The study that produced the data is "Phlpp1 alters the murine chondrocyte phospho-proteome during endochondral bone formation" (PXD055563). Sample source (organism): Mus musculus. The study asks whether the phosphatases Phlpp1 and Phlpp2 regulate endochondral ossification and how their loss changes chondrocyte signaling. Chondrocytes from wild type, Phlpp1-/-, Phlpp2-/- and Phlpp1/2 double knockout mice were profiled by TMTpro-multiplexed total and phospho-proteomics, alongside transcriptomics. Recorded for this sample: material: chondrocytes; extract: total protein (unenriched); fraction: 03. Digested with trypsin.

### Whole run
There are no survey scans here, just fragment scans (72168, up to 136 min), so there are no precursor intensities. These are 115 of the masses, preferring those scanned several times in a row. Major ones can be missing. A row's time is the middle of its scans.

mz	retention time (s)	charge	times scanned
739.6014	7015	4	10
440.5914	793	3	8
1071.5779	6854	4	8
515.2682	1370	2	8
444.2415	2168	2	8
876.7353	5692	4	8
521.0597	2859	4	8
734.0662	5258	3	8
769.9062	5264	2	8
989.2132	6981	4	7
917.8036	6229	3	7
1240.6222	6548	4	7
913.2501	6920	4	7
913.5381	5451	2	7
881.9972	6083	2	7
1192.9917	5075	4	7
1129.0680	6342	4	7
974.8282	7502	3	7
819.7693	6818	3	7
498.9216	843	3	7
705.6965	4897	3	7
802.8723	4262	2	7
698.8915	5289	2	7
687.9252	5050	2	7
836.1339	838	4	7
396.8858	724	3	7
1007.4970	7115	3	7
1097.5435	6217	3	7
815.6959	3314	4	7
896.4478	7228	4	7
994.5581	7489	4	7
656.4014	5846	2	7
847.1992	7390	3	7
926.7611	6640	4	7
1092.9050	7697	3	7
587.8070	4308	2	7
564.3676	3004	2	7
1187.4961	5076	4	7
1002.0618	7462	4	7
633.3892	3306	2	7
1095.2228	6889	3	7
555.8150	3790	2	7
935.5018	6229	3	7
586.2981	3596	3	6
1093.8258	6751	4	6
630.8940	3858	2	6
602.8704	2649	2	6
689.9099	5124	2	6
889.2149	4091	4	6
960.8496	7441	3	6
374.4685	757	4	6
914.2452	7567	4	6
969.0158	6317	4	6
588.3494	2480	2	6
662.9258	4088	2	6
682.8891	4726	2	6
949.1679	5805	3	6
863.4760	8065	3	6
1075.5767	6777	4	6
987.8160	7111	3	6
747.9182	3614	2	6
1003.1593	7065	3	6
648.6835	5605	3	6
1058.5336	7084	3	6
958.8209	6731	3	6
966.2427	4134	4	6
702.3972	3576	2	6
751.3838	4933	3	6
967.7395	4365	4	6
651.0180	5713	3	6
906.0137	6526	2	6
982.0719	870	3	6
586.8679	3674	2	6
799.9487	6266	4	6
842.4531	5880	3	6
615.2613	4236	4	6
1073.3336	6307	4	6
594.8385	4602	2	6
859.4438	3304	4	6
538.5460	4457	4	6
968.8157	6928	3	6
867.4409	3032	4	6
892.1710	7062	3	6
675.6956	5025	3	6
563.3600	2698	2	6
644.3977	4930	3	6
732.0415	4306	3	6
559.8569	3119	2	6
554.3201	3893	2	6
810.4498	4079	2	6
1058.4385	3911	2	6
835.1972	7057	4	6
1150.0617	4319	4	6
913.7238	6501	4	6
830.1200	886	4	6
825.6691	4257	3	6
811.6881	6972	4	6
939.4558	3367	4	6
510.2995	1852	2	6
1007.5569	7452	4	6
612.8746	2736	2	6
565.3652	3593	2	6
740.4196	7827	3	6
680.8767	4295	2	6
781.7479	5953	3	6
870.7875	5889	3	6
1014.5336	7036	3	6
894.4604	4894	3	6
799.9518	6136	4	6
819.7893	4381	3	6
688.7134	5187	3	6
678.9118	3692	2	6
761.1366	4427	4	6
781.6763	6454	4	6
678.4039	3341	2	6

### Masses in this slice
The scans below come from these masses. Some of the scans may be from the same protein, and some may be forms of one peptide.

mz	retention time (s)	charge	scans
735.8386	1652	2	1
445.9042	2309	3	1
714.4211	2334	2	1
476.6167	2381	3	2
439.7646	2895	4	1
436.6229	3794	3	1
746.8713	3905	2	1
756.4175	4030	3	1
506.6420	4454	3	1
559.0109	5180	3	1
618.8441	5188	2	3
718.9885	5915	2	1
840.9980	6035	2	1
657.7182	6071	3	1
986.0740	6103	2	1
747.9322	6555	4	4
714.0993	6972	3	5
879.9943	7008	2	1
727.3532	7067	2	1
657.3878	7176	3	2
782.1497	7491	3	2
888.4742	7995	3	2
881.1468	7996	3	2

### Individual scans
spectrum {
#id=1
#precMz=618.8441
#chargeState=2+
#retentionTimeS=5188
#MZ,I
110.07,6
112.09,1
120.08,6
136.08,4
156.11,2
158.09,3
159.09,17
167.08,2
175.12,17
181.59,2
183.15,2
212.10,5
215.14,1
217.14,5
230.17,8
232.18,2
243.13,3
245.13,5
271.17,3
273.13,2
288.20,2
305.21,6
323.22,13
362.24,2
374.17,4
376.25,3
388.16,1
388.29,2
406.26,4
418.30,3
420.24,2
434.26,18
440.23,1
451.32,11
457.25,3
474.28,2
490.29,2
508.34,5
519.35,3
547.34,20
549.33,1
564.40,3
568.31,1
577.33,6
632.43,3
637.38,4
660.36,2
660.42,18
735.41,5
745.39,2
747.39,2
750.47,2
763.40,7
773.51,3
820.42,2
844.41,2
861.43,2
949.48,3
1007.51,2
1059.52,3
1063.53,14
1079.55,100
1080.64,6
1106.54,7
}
Candidates:
* [TMTpro]-ANSWWLR (prob. 99%)
Source protein: Bifunctional purine biosynthesis protein ATIC (Atic, Q9CWJ9)
Fragment assignments: 175.12 = y1; 288.20 = y2; 474.28 = y3; 660.36 = y4; 747.39 = y5; 861.43 = y6; 376.25 = b1; 490.29 = b2; 577.33 = b3; 763.40 = b4; 949.48 = b5; 158.09 = y1-NH3; 271.17 = y2-NH3; 457.25 = y3-NH3; 844.41 = y6-NH3; 745.39 = b4-H2O; 549.33 = a3; 735.41 = a4; 112.09 = R-NH3 immonium; 159.09 = W immonium; 305.21 = whole tag

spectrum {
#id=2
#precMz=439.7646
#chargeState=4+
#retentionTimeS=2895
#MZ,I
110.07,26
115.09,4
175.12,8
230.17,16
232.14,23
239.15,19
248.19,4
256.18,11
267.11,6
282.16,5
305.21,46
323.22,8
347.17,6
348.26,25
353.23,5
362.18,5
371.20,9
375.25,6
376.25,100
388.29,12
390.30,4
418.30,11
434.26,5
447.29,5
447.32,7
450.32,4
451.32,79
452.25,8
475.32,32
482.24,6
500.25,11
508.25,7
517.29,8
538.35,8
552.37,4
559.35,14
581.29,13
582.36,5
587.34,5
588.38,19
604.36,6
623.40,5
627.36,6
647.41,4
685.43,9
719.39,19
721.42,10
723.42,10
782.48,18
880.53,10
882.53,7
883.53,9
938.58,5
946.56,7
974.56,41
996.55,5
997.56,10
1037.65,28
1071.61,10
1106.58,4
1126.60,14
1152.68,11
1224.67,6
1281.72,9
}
Candidates:
* [TMTpro]-AVEDVRPPHK[TMTpro] (prob. 99%)
Source protein: Mitogen-activated protein kinase kinase kinase kinase 4 (Map4k4, P97820)
Fragment assignments: 451.32 = y1; 588.38 = y2; 685.43 = y3; 782.48 = y4; 938.58 = y5; 1037.65 = y6; 1152.68 = y7; 1281.72 = y8; 376.25 = b1; 475.32 = b2; 604.36 = b3; 719.39 = b4; 974.56 = b6; 1071.61 = b7; 348.26 = a1; 447.32 = a2; 946.56 = a6; 256.18 = int. VR; 353.23 = int. VRP; 371.20 = int. DVR; 500.25 = int. EDVR; 110.07 = H immonium; 305.21 = whole tag

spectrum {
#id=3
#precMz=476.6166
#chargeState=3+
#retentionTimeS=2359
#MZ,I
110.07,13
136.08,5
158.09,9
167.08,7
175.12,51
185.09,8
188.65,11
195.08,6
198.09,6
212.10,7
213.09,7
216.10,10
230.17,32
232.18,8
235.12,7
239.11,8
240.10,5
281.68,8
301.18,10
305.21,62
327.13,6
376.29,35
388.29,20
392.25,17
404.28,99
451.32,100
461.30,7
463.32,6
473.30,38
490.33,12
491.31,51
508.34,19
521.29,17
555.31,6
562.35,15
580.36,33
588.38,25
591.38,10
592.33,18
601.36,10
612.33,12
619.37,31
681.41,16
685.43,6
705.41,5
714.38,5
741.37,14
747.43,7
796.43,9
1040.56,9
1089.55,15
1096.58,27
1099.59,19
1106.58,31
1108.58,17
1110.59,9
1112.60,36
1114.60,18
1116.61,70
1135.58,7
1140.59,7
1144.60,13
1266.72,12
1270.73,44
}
Candidates:
* [TMTpro]-VSQQTEK[TMTpro] (prob. 98%)
Source protein: Programmed cell death protein 5 (Pdcd5, P56812)
Fragment assignments: 451.32 = y1; 580.36 = y2; 681.41 = y3; 404.28 = b1; 491.31 = b2; 619.37 = b3; 747.43 = b4; 562.35 = y2-H2O; 281.68 = y2-H2O²⁺; 473.30 = b2-H2O; 601.36 = b3-H2O; 376.29 = a1; 463.32 = a2; 591.38 = a3; 305.21 = whole tag

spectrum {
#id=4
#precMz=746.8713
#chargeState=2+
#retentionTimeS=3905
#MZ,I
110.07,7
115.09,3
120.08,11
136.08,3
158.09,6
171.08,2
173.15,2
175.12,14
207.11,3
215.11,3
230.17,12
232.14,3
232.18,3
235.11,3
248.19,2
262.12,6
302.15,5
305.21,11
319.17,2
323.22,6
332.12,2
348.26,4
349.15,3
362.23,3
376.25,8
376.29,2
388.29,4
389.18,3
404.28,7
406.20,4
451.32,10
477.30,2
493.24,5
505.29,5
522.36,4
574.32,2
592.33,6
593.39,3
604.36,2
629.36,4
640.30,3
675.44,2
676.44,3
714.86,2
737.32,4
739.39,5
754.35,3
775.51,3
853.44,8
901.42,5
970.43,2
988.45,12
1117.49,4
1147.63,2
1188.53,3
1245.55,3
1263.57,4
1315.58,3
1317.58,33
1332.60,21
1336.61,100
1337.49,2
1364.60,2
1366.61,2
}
Candidates:
* [TMTpro]-AESFNFSSSGR (prob. 99%)
Source protein: tRNA pseudouridine synthase Pus10 (Pus10, Q9D3U0)
Fragment assignments: 175.12 = y1; 232.14 = y2; 319.17 = y3; 406.20 = y4; 493.24 = y5; 640.30 = y6; 754.35 = y7; 901.42 = y8; 988.45 = y9; 1117.49 = y10; 376.25 = b1; 505.29 = b2; 592.33 = b3; 739.39 = b4; 853.44 = b5; 158.09 = y1-NH3; 215.11 = y2-NH3; 302.15 = y3-NH3; 389.18 = y4-NH3; 737.32 = y7-NH3; 970.43 = y9-H2O; 574.32 = b3-H2O; 348.26 = a1; 477.30 = a2; 349.15 = int. SFN; 120.08 = F immonium; 305.21 = whole tag

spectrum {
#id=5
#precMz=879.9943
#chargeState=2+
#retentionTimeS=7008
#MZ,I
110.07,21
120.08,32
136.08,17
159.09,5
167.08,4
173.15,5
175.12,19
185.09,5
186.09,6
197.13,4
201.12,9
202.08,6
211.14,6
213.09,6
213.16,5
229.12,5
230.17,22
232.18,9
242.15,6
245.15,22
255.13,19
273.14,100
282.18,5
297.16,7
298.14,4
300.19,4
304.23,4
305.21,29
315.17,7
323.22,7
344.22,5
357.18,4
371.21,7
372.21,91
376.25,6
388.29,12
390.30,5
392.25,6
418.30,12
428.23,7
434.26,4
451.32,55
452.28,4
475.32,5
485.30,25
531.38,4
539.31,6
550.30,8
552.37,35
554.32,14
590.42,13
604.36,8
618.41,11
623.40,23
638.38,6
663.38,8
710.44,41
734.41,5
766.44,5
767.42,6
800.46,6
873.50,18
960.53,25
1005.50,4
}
Candidates: unidentified

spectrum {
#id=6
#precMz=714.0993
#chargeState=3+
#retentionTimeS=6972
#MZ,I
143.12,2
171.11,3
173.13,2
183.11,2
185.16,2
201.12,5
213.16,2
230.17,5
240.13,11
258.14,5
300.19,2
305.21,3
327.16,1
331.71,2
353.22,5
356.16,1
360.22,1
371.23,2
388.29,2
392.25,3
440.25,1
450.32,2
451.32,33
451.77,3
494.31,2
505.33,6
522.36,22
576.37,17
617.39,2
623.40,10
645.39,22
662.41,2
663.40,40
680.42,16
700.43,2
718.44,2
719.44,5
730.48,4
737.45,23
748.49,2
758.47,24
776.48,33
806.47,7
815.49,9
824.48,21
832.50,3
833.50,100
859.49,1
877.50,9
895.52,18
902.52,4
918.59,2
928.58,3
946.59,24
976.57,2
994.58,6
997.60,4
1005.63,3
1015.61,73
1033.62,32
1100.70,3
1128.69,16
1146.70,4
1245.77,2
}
Candidates:
* [TMTpro]-SLASLGLSLVASGGTAK[TMTpro] (prob. 99%)
Source protein: Bifunctional purine biosynthesis protein ATIC (Atic, Q9CWJ9)
Fragment assignments: 451.32 = y1; 522.36 = y2; 623.40 = y3; 680.42 = y4; 737.45 = y5; 824.48 = y6; 895.52 = y7; 994.58 = y8; 392.25 = b1; 505.33 = b2; 576.37 = b3; 663.40 = b4; 776.48 = b5; 833.50 = b6; 946.59 = b7; 1033.62 = b8; 1146.70 = b9; 1245.77 = b10; 662.41 = y4-H2O; 331.71 = y4-H2O²⁺; 719.44 = y5-H2O; 360.22 = y5-H2O²⁺; 806.47 = y6-H2O; 877.50 = y7-H2O; 976.57 = y8-H2O; 645.39 = b4-H2O; 758.47 = b5-H2O; 815.49 = b6-H2O; 928.58 = b7-H2O; 1015.61 = b8-H2O; 1128.69 = b9-H2O; 748.49 = a5; 918.59 = a7; 1005.63 = a8; 143.12 = int. LG-CO; 171.11 = int. LG; 173.13 = int. SL-CO; 183.11 = int. SL-H2O; 185.16 = int. LV-CO; 201.12 = int. SL; 213.16 = int. LV; 240.13 = int. SLG-H2O; 258.14 = int. SLG; 300.19 = int. SLV; 371.23 = int. SLGL; 305.21 = whole tag

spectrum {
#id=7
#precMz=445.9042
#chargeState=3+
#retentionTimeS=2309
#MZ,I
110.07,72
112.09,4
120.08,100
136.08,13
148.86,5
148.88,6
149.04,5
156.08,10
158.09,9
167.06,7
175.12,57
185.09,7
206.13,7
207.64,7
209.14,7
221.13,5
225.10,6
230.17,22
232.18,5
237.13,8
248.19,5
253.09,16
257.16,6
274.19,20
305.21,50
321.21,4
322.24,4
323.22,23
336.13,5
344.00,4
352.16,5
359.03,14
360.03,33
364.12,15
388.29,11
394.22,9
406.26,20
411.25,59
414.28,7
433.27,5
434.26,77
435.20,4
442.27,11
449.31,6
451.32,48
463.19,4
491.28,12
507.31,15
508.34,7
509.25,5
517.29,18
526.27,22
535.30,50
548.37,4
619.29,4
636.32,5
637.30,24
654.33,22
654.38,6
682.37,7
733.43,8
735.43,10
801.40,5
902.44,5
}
Candidates:
* [TMTpro]-ETFQDHVR (prob. 99%)
Source protein: TNF receptor-associated factor 2 (Traf2, P39429)
Fragment assignments: 175.12 = y1; 274.19 = y2; 411.25 = y3; 206.13 = y3²⁺; 526.27 = y4; 654.33 = y5; 801.40 = y6; 902.44 = y7; 434.26 = b1; 535.30 = b2; 682.37 = b3; 158.09 = y1-NH3; 257.16 = y2-NH3; 394.22 = y3-NH3; 509.25 = y4-NH3; 636.32 = y5-H2O; 637.30 = y5-NH3; 517.29 = b2-H2O; 406.26 = a1; 507.31 = a2; 654.38 = a3; 209.14 = int. HV-CO; 225.10 = int. DH-CO; 237.13 = int. HV; 253.09 = int. DH; 352.16 = int. DHV; 110.07 = H immonium; 112.09 = R-NH3 immonium; 120.08 = F immonium; 305.21 = whole tag

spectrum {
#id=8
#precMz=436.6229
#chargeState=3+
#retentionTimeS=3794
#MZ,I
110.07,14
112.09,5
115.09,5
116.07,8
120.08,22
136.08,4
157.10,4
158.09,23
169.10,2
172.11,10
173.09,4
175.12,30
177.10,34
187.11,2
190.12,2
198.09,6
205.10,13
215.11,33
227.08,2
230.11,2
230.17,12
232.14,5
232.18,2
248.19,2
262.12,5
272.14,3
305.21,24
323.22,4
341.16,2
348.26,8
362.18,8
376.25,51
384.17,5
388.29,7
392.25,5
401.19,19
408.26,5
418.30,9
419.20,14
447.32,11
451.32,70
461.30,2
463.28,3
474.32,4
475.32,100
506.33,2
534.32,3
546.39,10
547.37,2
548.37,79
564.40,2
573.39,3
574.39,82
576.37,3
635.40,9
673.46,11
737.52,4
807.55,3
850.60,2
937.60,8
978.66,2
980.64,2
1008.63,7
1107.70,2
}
Candidates:
* [TMTpro]-AVVVSPK[TMTpro] (prob. 95%)
Source protein: Cyclin-K (Ccnk, O88874)
Fragment assignments: 451.32 = y1; 548.37 = y2; 635.40 = y3; 376.25 = b1; 475.32 = b2; 574.39 = b3; 673.46 = b4; 348.26 = a1; 447.32 = a2; 546.39 = a3; 169.10 = int. VS-H2O; 187.11 = int. VS; 305.21 = whole tag

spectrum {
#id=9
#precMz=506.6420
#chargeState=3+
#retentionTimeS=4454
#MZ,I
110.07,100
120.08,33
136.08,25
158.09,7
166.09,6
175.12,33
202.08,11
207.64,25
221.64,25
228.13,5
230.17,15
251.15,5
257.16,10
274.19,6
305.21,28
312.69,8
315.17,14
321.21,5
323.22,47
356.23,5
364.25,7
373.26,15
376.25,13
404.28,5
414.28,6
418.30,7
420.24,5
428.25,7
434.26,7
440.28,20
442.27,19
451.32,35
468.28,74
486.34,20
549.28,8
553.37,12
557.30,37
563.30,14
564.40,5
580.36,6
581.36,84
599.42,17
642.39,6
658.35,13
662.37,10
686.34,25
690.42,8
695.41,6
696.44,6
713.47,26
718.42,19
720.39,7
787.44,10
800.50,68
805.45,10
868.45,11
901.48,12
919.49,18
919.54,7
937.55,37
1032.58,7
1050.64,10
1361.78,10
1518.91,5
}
Candidates:
* [TMTpro]-YLHSNLIVVR (prob. 99%)
Source protein: Chondroitin sulfate N-acetylgalactosaminyltransferase 1 (Csgalnact1, Q8BJQ9)
Fragment assignments: 175.12 = y1; 274.19 = y2; 373.26 = y3; 486.34 = y4; 599.42 = y5; 713.47 = y6; 800.50 = y7; 937.55 = y8; 1050.64 = y9; 468.28 = b1; 581.36 = b2; 718.42 = b3; 805.45 = b4; 919.49 = b5; 1032.58 = b6; 158.09 = y1-NH3; 257.16 = y2-NH3; 356.23 = y3-NH3; 696.44 = y6-NH3; 919.54 = y8-H2O; 787.44 = b4-H2O; 901.48 = b5-H2O; 440.28 = a1; 553.37 = a2; 690.42 = a3; 202.08 = int. SN; 228.13 = int. NL; 251.15 = int. LH; 315.17 = int. SNL; 428.25 = int. SNLI; 110.07 = H immonium; 136.08 = Y immonium; 305.21 = whole tag

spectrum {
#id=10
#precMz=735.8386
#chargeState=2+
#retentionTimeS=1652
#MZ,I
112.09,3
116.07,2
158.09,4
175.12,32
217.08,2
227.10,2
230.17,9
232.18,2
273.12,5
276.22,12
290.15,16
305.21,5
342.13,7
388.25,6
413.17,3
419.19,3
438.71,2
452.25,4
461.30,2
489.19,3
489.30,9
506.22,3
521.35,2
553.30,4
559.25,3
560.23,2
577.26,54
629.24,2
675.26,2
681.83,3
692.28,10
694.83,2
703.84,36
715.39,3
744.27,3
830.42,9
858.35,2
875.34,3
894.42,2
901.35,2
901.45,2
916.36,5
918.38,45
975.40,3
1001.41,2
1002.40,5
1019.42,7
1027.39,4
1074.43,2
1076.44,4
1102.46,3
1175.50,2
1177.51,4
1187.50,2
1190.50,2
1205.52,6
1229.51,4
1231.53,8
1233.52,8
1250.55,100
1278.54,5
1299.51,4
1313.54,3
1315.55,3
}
Candidates:
* [TMTpro]-M[Oxidation]TPEDASEDR (prob. 99%)
Source protein: Processing of 1, ribonuclease P/MRP family, (S. cerevisiae) (Pop1, Q8K205)
Fragment assignments: 175.12 = y1; 290.15 = y2; 419.19 = y3; 506.22 = y4; 577.26 = y5; 692.28 = y6; 918.38 = y8; 1019.42 = y9; 452.25 = b1; 553.30 = b2; 894.42 = b5; 158.09 = y1-NH3; 273.12 = y2-NH3; 489.19 = y4-NH3; 559.25 = y5-H2O; 560.23 = y5-NH3; 675.26 = y6-NH3; 901.35 = y8-NH3; 1001.41 = y9-H2O; 1002.40 = y9-NH3; 489.30 = b2-CH4SO; 715.39 = b4-CH4SO; 830.42 = b5-CH4SO; 901.45 = b6-CH4SO; 1278.54 = b9-H2O; 703.84 = precursor-CH4SO²⁺; 217.08 = int. SE; 227.10 = int. PE; 342.13 = int. PED; 413.17 = int. PEDA; 629.24 = int. PEDASE; 112.09 = R-NH3 immonium; 305.21 = whole tag

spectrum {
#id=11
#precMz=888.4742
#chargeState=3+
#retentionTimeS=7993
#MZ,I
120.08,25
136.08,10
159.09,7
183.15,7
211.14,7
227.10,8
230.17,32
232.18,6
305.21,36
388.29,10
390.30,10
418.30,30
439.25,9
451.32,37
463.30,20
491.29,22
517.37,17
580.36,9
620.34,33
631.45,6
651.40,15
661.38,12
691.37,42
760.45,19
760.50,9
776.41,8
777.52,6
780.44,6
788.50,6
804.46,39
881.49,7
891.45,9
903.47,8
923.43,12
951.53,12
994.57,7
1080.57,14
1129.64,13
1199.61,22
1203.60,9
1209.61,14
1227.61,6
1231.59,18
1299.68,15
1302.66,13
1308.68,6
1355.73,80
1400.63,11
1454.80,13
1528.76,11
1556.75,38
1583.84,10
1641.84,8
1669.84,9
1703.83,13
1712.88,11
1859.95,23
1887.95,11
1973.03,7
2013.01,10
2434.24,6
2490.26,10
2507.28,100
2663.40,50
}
Candidates:
* [TMTpro]-WEALFEEVPELLTEAEK[TMTpro] + a sodium ion in place of a proton (+21.982 Da) (site open) (prob. 90%)
Source protein: Bifunctional purine biosynthesis protein ATIC (Atic, Q9CWJ9)
Fragment assignments: 451.32 = y1; 580.36 = y2; 651.40 = y3; 780.44 = y4; 881.49 = y5; 994.57 = y6; 1355.73 = y9; 1454.80 = y10; 1583.84 = y11; 1712.88 = y12; 1859.95 = y13; 1973.03 = y14; 491.29 = b1; 620.34 = b2; 691.37 = b3; 804.46 = b4; 951.53 = b5; 1080.57 = b6; 1209.61 = b7; 1308.68 = b8; 1556.75 = b10; 1669.84 = b11; 2013.01 = b14; 463.30 = a1; 1528.76 = a10; 1641.84 = a11; 2663.40 = precursor; 120.08 = F immonium; 159.09 = W immonium; 305.21 = whole tag

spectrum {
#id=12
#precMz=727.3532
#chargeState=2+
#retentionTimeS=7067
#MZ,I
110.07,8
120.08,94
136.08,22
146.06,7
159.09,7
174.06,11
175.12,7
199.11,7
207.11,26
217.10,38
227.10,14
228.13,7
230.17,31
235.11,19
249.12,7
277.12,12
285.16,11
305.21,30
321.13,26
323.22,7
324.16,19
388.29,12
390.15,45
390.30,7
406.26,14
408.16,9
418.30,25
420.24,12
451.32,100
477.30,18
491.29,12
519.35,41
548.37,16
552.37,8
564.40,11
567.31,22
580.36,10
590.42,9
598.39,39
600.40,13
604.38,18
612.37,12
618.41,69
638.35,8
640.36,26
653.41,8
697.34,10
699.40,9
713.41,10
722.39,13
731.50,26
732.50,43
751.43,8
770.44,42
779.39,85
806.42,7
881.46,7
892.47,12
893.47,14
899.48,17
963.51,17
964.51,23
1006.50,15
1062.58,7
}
Candidates:
* [Acetyl]-MFSFEGDFK[TMTpro] (prob. 99%)
Source protein: Ubiquitin-protein ligase E3C (Ube3c, Q80U95)
Fragment assignments: 451.32 = y1; 598.39 = y2; 713.41 = y3; 770.44 = y4; 899.48 = y5; 174.06 = b1; 321.13 = b2; 408.16 = b3; 881.46 = y5-H2O; 390.15 = b3-H2O; 146.06 = a1; 120.08 = F immonium; 305.21 = whole tag

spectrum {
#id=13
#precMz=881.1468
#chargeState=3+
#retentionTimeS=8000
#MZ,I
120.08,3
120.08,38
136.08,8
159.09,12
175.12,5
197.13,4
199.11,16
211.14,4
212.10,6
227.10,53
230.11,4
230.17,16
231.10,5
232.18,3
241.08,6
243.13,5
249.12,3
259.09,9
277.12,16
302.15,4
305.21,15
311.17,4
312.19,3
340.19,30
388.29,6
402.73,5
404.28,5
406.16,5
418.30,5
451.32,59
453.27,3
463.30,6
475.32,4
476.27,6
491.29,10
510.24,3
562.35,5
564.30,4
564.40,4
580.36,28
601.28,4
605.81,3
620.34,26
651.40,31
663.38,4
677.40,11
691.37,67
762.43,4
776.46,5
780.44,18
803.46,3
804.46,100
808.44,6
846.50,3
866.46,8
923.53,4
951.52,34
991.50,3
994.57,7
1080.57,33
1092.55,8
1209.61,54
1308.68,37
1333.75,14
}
Relative to scan 11, this peptide measures about 21.98 Da lighter. Shared peaks include scan 11's b6, b7, b8, y1, y2, y3, y4 and y6. Moved by the same mass: that scan's y9 to 1333.75.
Candidates:
* [TMTpro]-WEALFEEVPELLTEAEK[TMTpro] (prob. 99%)
Source protein: Bifunctional purine biosynthesis protein ATIC (Atic, Q9CWJ9)
Fragment assignments: 451.32 = y1; 580.36 = y2; 651.40 = y3; 780.44 = y4; 994.57 = y6; 1333.75 = y9; 491.29 = b1; 620.34 = b2; 691.37 = b3; 804.46 = b4; 951.52 = b5; 1080.57 = b6; 1209.61 = b7; 1308.68 = b8; 562.35 = y2-H2O; 762.43 = y4-H2O; 463.30 = a1; 663.38 = a3; 776.46 = a4; 923.53 = a5; 197.13 = int. VP; 199.11 = int. PE-CO; 227.10 = int. PE; 231.10 = int. TE; 241.08 = int. EE-H2O; 243.13 = int. EL; 249.12 = int. FE-CO; 259.09 = int. EE; 277.12 = int. FE; 340.19 = int. PEL; 406.16 = int. FEE; 453.27 = int. PELL; 120.08 = F immonium; 159.09 = W immonium; 305.21 = whole tag

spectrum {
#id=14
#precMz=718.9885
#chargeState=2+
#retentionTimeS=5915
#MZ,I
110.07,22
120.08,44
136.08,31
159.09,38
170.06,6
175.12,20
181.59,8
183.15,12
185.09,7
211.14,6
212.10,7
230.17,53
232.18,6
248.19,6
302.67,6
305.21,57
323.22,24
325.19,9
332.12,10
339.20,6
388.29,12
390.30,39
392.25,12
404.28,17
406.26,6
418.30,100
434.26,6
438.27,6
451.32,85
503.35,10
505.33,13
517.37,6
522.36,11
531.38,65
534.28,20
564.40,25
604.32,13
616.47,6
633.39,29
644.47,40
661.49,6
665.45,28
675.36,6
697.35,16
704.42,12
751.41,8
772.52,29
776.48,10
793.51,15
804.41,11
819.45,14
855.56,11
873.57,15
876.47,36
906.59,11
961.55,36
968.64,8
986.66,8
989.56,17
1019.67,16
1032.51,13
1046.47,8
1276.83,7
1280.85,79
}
Candidates:
* [TMTpro]-ILLQTIK[TMTpro] (prob. 90%)
* [TMTpro]-IILQTIK[TMTpro] (prob. 5%)
These differ only by I and L, which have the same mass.
Source protein: Cyclin-K (Ccnk, O88874) (or a close relative)
Fragment assignments for the leading candidate: 451.32 = y1; 564.40 = y2; 665.45 = y3; 793.51 = y4; 906.59 = y5; 1019.67 = y6; 418.30 = b1; 531.38 = b2; 644.47 = b3; 772.52 = b4; 873.57 = b5; 986.66 = b6; 776.48 = y4-NH3; 855.56 = b5-H2O; 968.64 = b6-H2O; 390.30 = a1; 616.47 = a3; 305.21 = whole tag

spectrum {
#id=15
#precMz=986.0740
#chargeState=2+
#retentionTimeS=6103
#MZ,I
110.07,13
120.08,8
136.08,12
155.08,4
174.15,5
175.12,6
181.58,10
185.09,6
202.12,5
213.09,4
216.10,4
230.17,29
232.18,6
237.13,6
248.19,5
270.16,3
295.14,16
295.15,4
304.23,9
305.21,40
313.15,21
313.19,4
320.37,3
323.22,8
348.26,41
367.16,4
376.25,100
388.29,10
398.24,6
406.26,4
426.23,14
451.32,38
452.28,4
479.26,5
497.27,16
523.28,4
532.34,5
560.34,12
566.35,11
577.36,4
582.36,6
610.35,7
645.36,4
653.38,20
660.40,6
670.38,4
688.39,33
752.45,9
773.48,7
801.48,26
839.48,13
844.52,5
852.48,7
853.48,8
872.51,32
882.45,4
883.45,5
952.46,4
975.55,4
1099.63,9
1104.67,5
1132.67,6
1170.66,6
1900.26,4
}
Candidates:
* [TMTpro]-APSQLALFSVSDK[TMTpro] (prob. 99%)
Source protein: Bifunctional purine biosynthesis protein ATIC (Atic, Q9CWJ9)
Fragment assignments: 451.32 = y1; 566.35 = y2; 653.38 = y3; 752.45 = y4; 839.48 = y5; 1099.63 = y7; 1170.66 = y8; 376.25 = b1; 560.34 = b3; 688.39 = b4; 801.48 = b5; 872.51 = b6; 1132.67 = b8; 670.38 = b4-H2O; 348.26 = a1; 532.34 = a3; 660.40 = a4; 773.48 = a5; 844.52 = a6; 1104.67 = a8; 185.09 = int. PS; 216.10 = int. SQ; 295.14 = int. PSQ-H2O; 313.15 = int. PSQ; 313.19 = int. QLA; 426.23 = int. PSQL; 497.27 = int. PSQLA; 610.35 = int. PSQLAL; 120.08 = F immonium; 305.21 = whole tag

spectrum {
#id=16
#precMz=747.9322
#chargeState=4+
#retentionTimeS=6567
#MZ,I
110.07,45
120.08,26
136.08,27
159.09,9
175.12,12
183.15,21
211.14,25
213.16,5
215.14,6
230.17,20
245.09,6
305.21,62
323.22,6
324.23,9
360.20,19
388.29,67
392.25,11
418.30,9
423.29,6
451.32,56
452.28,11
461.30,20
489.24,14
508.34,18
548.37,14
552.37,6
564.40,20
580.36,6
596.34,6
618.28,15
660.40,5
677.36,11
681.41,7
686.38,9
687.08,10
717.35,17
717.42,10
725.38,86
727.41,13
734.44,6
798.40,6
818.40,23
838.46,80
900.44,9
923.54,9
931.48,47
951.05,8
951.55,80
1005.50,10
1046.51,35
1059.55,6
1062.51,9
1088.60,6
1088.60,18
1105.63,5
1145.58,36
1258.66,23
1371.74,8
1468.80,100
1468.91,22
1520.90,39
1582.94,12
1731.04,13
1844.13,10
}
Candidates:
* [TMTpro]-SFGELLHK[TMTpro]PLLVDLTVEEGQR (prob. 99%)
Source protein: Mitogen-activated protein kinase kinase kinase kinase 4 (Map4k4, P97820)
Fragment assignments: 175.12 = y1; 360.20 = y3; 489.24 = y4; 618.28 = y5; 717.35 = y6; 818.40 = y7; 931.48 = y8; 1046.51 = y9; 1145.58 = y10; 1258.66 = y11; 1371.74 = y12; 686.38 = y12²⁺; 1468.80 = y13; 951.05 = y14²⁺; 392.25 = b1; 596.34 = b3; 725.38 = b4; 838.46 = b5; 951.55 = b6; 1088.60 = b7; 1520.90 = b8; 1731.04 = b10; 1844.13 = b11; 183.15 = int. PL-CO; 211.14 = int. PL; 213.16 = int. LV; 215.14 = int. LT; 324.23 = int. PLL; 110.07 = H immonium; 120.08 = F immonium; 305.21 = whole tag

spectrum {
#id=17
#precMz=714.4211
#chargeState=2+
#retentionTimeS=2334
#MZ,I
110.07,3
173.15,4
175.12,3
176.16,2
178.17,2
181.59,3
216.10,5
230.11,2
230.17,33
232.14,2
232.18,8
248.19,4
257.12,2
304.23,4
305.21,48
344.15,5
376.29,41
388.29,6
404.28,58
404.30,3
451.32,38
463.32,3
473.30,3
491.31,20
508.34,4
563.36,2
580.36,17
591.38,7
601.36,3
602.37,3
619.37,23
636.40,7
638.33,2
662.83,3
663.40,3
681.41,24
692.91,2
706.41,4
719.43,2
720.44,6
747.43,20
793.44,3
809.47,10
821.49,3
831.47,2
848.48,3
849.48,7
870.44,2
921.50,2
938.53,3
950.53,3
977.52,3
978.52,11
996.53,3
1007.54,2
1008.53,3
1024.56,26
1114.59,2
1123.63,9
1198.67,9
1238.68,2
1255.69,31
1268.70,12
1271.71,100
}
Same neutral mass as scan 3, at another charge and at about the same time. Recurring here: that scan's b1, b2, b3, b4, y1, y2 and y3.
Candidates:
* [TMTpro]-VSQQTEK[TMTpro] (prob. 99%)
Source protein: Programmed cell death protein 5 (Pdcd5, P56812)
Fragment assignments: 451.32 = y1; 580.36 = y2; 681.41 = y3; 809.47 = y4; 1024.56 = y6; 404.28 = b1; 491.31 = b2; 619.37 = b3; 747.43 = b4; 848.48 = b5; 977.52 = b6; 663.40 = y3-H2O; 473.30 = b2-H2O; 601.36 = b3-H2O; 376.29 = a1; 463.32 = a2; 591.38 = a3; 719.43 = a4; 216.10 = int. SQ; 230.11 = int. QT; 257.12 = int. QQ; 344.15 = int. SQQ; 305.21 = whole tag

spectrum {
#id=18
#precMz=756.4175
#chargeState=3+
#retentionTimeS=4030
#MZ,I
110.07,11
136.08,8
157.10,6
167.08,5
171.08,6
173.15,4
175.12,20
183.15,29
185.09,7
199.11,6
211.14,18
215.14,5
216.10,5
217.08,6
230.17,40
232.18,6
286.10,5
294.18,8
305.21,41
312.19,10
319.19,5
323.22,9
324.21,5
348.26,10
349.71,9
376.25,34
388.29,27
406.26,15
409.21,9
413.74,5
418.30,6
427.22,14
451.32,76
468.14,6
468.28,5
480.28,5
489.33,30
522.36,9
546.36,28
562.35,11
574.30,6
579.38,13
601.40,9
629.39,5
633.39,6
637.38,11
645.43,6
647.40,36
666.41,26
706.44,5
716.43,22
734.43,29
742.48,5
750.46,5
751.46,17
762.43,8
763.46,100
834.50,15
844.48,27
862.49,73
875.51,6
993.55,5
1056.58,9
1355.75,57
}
Candidates:
* [TMTpro]-ALGTSQPLTDSEPSQK[TMTpro] (prob. 99%)
Source protein: G patch domain-containing protein 4 (Gpatch4, Q3TFK5)
Fragment assignments: 451.32 = y1; 579.38 = y2; 666.41 = y3; 763.46 = y4; 376.25 = b1; 489.33 = b2; 546.36 = b3; 647.40 = b4; 734.43 = b5; 862.49 = b6; 562.35 = y2-NH3; 629.39 = b4-H2O; 716.43 = b5-H2O; 844.48 = b6-H2O; 348.26 = a1; 706.44 = a5; 834.50 = a6; 157.10 = int. PS-CO; 167.08 = int. PS-H2O; 183.15 = int. PL-CO; 185.09 = int. PS; 211.14 = int. PL; 215.14 = int. LT; 216.10 = int. SQ; 217.08 = int. TD; 294.18 = int. PLT-H2O; 312.19 = int. PLT; 427.22 = int. PLTD; 305.21 = whole tag

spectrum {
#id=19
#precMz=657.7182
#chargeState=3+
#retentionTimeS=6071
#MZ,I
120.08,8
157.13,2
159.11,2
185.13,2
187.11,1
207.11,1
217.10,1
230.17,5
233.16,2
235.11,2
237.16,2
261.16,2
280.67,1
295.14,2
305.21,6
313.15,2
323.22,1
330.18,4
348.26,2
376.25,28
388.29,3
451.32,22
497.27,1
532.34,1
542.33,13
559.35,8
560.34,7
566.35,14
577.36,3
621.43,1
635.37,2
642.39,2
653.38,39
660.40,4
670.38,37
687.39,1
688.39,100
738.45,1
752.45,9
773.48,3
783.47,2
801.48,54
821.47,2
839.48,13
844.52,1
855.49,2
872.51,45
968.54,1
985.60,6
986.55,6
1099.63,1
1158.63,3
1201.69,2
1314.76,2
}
Same neutral mass as scan 15, in a different charge state. The peaks in common include that scan's b5, b6, y1, y2, y3, y4, y5 and y7.
Candidates:
* [TMTpro]-APSQLALFSVSDK[TMTpro] (prob. 99%)
Source protein: Bifunctional purine biosynthesis protein ATIC (Atic, Q9CWJ9)
Fragment assignments: 451.32 = y1; 566.35 = y2; 653.38 = y3; 752.45 = y4; 839.48 = y5; 986.55 = y6; 1099.63 = y7; 376.25 = b1; 560.34 = b3; 688.39 = b4; 801.48 = b5; 872.51 = b6; 985.60 = b7; 635.37 = y3-H2O; 821.47 = y5-H2O; 968.54 = y6-H2O; 542.33 = b3-H2O; 670.38 = b4-H2O; 783.47 = b5-H2O; 855.49 = b6-NH3; 1201.69 = b9-H2O; 348.26 = a1; 532.34 = a3; 660.40 = a4; 773.48 = a5; 844.52 = a6; 157.13 = int. LA-CO; 159.11 = int. SV-CO; 185.13 = int. LA; 187.11 = int. SV; 207.11 = int. FS-CO; 217.10 = int. FS-H2O; 233.16 = int. LF-CO; 235.11 = int. FS; 261.16 = int. LF; 295.14 = int. PSQ-H2O; 313.15 = int. PSQ; 497.27 = int. PSQLA; 120.08 = F immonium; 305.21 = whole tag

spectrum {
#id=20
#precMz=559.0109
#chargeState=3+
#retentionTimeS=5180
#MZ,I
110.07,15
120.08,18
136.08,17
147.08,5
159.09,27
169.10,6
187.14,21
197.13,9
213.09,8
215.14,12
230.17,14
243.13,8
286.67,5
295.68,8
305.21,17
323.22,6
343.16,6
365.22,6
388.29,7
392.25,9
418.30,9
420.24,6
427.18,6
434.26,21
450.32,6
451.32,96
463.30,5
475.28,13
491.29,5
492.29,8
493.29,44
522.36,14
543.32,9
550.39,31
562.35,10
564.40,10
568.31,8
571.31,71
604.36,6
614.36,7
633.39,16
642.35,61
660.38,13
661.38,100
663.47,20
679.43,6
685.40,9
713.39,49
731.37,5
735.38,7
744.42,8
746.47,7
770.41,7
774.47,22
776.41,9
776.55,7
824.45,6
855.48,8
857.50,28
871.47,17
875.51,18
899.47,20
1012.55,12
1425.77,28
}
Candidates:
* [TMTpro]-EHAAWLLVK[TMTpro] (prob. 99%)
Source protein: tRNA pseudouridine synthase Pus10 (Pus10, Q9D3U0)
Fragment assignments: 451.32 = y1; 550.39 = y2; 663.47 = y3; 776.55 = y4; 434.26 = b1; 571.31 = b2; 642.35 = b3; 713.39 = b4; 899.47 = b5; 1012.55 = b6; 543.32 = a2; 614.36 = a3; 685.40 = a4; 871.47 = a5; 110.07 = H immonium; 159.09 = W immonium; 305.21 = whole tag

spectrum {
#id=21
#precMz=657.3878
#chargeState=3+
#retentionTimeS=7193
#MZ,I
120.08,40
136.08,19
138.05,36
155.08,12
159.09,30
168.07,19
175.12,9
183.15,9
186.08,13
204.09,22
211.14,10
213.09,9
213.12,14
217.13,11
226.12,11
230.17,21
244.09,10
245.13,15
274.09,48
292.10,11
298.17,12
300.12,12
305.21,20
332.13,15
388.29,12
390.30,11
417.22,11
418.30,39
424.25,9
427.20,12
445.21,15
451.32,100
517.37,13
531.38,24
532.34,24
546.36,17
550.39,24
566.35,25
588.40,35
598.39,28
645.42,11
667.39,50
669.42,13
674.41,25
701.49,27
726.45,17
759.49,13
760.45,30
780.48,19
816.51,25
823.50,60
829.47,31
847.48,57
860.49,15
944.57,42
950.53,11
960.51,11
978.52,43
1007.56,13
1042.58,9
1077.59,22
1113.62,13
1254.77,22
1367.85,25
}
Candidates:
* [TMTpro]-NLLDSMVLITDK[TMTpro] (prob. 95%)
Source protein: Glypican-1 (Gpc1, Q9QZF2)
Fragment assignments: 451.32 = y1; 566.35 = y2; 667.39 = y3; 780.48 = y4; 532.34 = b2; 645.42 = b3; 760.45 = b4; 847.48 = b5; 978.52 = b6; 1077.59 = b7; 829.47 = b5-H2O; 960.51 = b6-H2O; 950.53 = a6; 305.21 = whole tag
Probable second peptide in the scan: [TMTpro]-IIGLDQVAGMSETALPGAFK[TMTpro] (4+), giving 531.38 = b2; 588.40 = b3; 598.39 = y2; 669.42 = y3; 701.49 = b4; 726.45 = y4; 816.51 = b5; 823.50 = y5; 944.57 = b6

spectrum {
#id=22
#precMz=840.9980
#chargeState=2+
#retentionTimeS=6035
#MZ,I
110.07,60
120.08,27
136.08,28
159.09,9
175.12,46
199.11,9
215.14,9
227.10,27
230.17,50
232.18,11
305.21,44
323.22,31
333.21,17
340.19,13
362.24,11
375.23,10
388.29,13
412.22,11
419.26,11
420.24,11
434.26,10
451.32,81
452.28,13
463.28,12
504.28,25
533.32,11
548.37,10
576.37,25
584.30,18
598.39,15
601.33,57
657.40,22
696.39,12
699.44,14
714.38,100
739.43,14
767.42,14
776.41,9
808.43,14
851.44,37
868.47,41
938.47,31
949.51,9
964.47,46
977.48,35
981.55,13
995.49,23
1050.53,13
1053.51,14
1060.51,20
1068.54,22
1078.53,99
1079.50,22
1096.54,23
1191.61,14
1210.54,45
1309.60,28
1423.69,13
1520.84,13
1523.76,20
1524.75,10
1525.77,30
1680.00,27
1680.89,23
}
Candidates:
* [TMTpro]-GTLYELTFK[TMTpro] isolated at M+1 (prob. 99%)
Source protein: Chondroitin sulfate N-acetylgalactosaminyltransferase 1 (Csgalnact1, Q8BJQ9)
Fragment assignments: 451.32 = y1; 598.39 = y2; 699.44 = y3; 362.24 = b1; 463.28 = b2; 576.37 = b3; 739.43 = b4; 868.47 = b5; 981.55 = b6; 548.37 = a3; 120.08 = F immonium; 136.08 = Y immonium; 305.21 = whole tag

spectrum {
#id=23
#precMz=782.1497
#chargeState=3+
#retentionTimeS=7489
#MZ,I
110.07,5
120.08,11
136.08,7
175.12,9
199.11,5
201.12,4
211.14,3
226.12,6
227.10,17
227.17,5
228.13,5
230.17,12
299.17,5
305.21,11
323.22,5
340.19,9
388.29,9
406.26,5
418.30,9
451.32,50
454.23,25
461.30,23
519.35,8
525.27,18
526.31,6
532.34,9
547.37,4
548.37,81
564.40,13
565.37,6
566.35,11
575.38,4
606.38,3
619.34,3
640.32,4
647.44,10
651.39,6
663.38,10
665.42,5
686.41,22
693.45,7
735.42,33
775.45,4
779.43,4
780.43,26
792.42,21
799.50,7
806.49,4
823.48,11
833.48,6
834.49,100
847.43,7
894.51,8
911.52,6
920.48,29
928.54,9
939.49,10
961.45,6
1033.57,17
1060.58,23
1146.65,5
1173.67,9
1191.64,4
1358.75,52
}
Candidates:
* [TMTpro]-TSLEVPEINALLLVPK[TMTpro] (prob. 99%)
Source protein: THO complex subunit 6 homolog (Thoc6, Q5U4D9)
Fragment assignments: 451.32 = y1; 548.37 = y2; 647.44 = y3; 406.26 = b1; 606.38 = b3; 735.42 = b4; 834.49 = b5; 1060.58 = b7; 1173.67 = b8; 1358.75 = b10; 806.49 = a5; 199.11 = int. PE-CO; 201.12 = int. SL; 227.10 = int. PE; 227.17 = int. LL; 228.13 = int. IN; 299.17 = int. INA; 340.19 = int. PEI; 454.23 = int. PEIN; 525.27 = int. PEINA; 305.21 = whole tag
Probable second peptide in the scan: [TMTpro]-LNMEQLLQSASMELK[TMTpro] (3+), giving 532.34 = b2; 564.40 = y2; 663.38 = b3; 693.45 = y3; 792.42 = b4; 911.52 = y5; 920.48 = b5; 1033.57 = b6; 1146.65 = b7

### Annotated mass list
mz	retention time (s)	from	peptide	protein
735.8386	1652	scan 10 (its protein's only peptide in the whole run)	[TMTpro]-M[Oxidation]TPEDASEDR	Pop1 (rests on one peptide)
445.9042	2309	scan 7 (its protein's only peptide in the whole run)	[TMTpro]-ETFQDHVR	Traf2 (rests on one peptide)
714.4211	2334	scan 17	[TMTpro]-VSQQTEK[TMTpro]	Pdcd5
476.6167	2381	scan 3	[TMTpro]-VSQQTEK[TMTpro]	Pdcd5
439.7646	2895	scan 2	[TMTpro]-AVEDVRPPHK[TMTpro]	Map4k4
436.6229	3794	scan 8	[TMTpro]-AVVVSPK[TMTpro]	Ccnk
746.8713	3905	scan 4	[TMTpro]-AESFNFSSSGR	Pus10
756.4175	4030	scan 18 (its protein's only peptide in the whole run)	[TMTpro]-ALGTSQPLTDSEPSQK[TMTpro]	Gpatch4 (rests on one peptide)
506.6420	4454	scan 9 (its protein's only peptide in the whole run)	[TMTpro]-YLHSNLIVVR	Csgalnact1 (rests on one peptide)
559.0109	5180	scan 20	[TMTpro]-EHAAWLLVK[TMTpro]	Pus10
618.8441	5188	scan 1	[TMTpro]-ANSWWLR	Atic
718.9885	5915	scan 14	[TMTpro]-ILLQTIK[TMTpro]	Ccnk (or a close relative)
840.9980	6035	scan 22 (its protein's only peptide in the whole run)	[TMTpro]-GTLYELTFK[TMTpro] isolated at M+1	Csgalnact1 (rests on one peptide)
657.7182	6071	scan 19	[TMTpro]-APSQLALFSVSDK[TMTpro]	Atic
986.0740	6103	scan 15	[TMTpro]-APSQLALFSVSDK[TMTpro]	Atic
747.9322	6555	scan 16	[TMTpro]-SFGELLHK[TMTpro]PLLVDLTVEEGQR	Map4k4
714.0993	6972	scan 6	[TMTpro]-SLASLGLSLVASGGTAK[TMTpro]	Atic
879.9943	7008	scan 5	unknown	-
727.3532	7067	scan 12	[Acetyl]-MFSFEGDFK[TMTpro]	Ube3c
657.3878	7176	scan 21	[TMTpro]-NLLDSMVLITDK[TMTpro]	Gpc1
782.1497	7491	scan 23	[TMTpro]-TSLEVPEINALLLVPK[TMTpro]	Thoc6
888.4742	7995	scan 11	[TMTpro]-WEALFEEVPELLTEAEK[TMTpro] with a sodium ion in place of a proton (+21.982 Da); the site is not settled	Atic
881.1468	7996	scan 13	[TMTpro]-WEALFEEVPELLTEAEK[TMTpro]	Atic

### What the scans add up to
- Scans 1, 6, 11, 13, 15 and 19: 4 peptides of Bifunctional purine biosynthesis protein ATIC (Atic, Q9CWJ9). These scans cover residues 2-14, 23-39, 462-468 and 508-524 of its 592 residues.
- Scans 2 and 16: 2 peptides of Mitogen-activated protein kinase kinase kinase kinase 4 (Map4k4, P97820). These scans cover residues 745-754 and 1057-1077 of its 1233 residues.
- Scans 4 and 20: 2 peptides of tRNA pseudouridine synthase Pus10 (Pus10, Q9D3U0). These scans cover residues 154-162 and 330-340 of its 527 residues.
- Scans 8 and 14: 2 peptides of Cyclin-K (Ccnk, O88874). These scans cover residues 146-152 and 337-343 of its 554 residues. 1 of the peptides could also come from a close relative.
- Scans 9 and 22: 2 peptides of Chondroitin sulfate N-acetylgalactosaminyltransferase 1 (Csgalnact1, Q8BJQ9). These scans cover residues 219-227 and 455-464 of its 530 residues.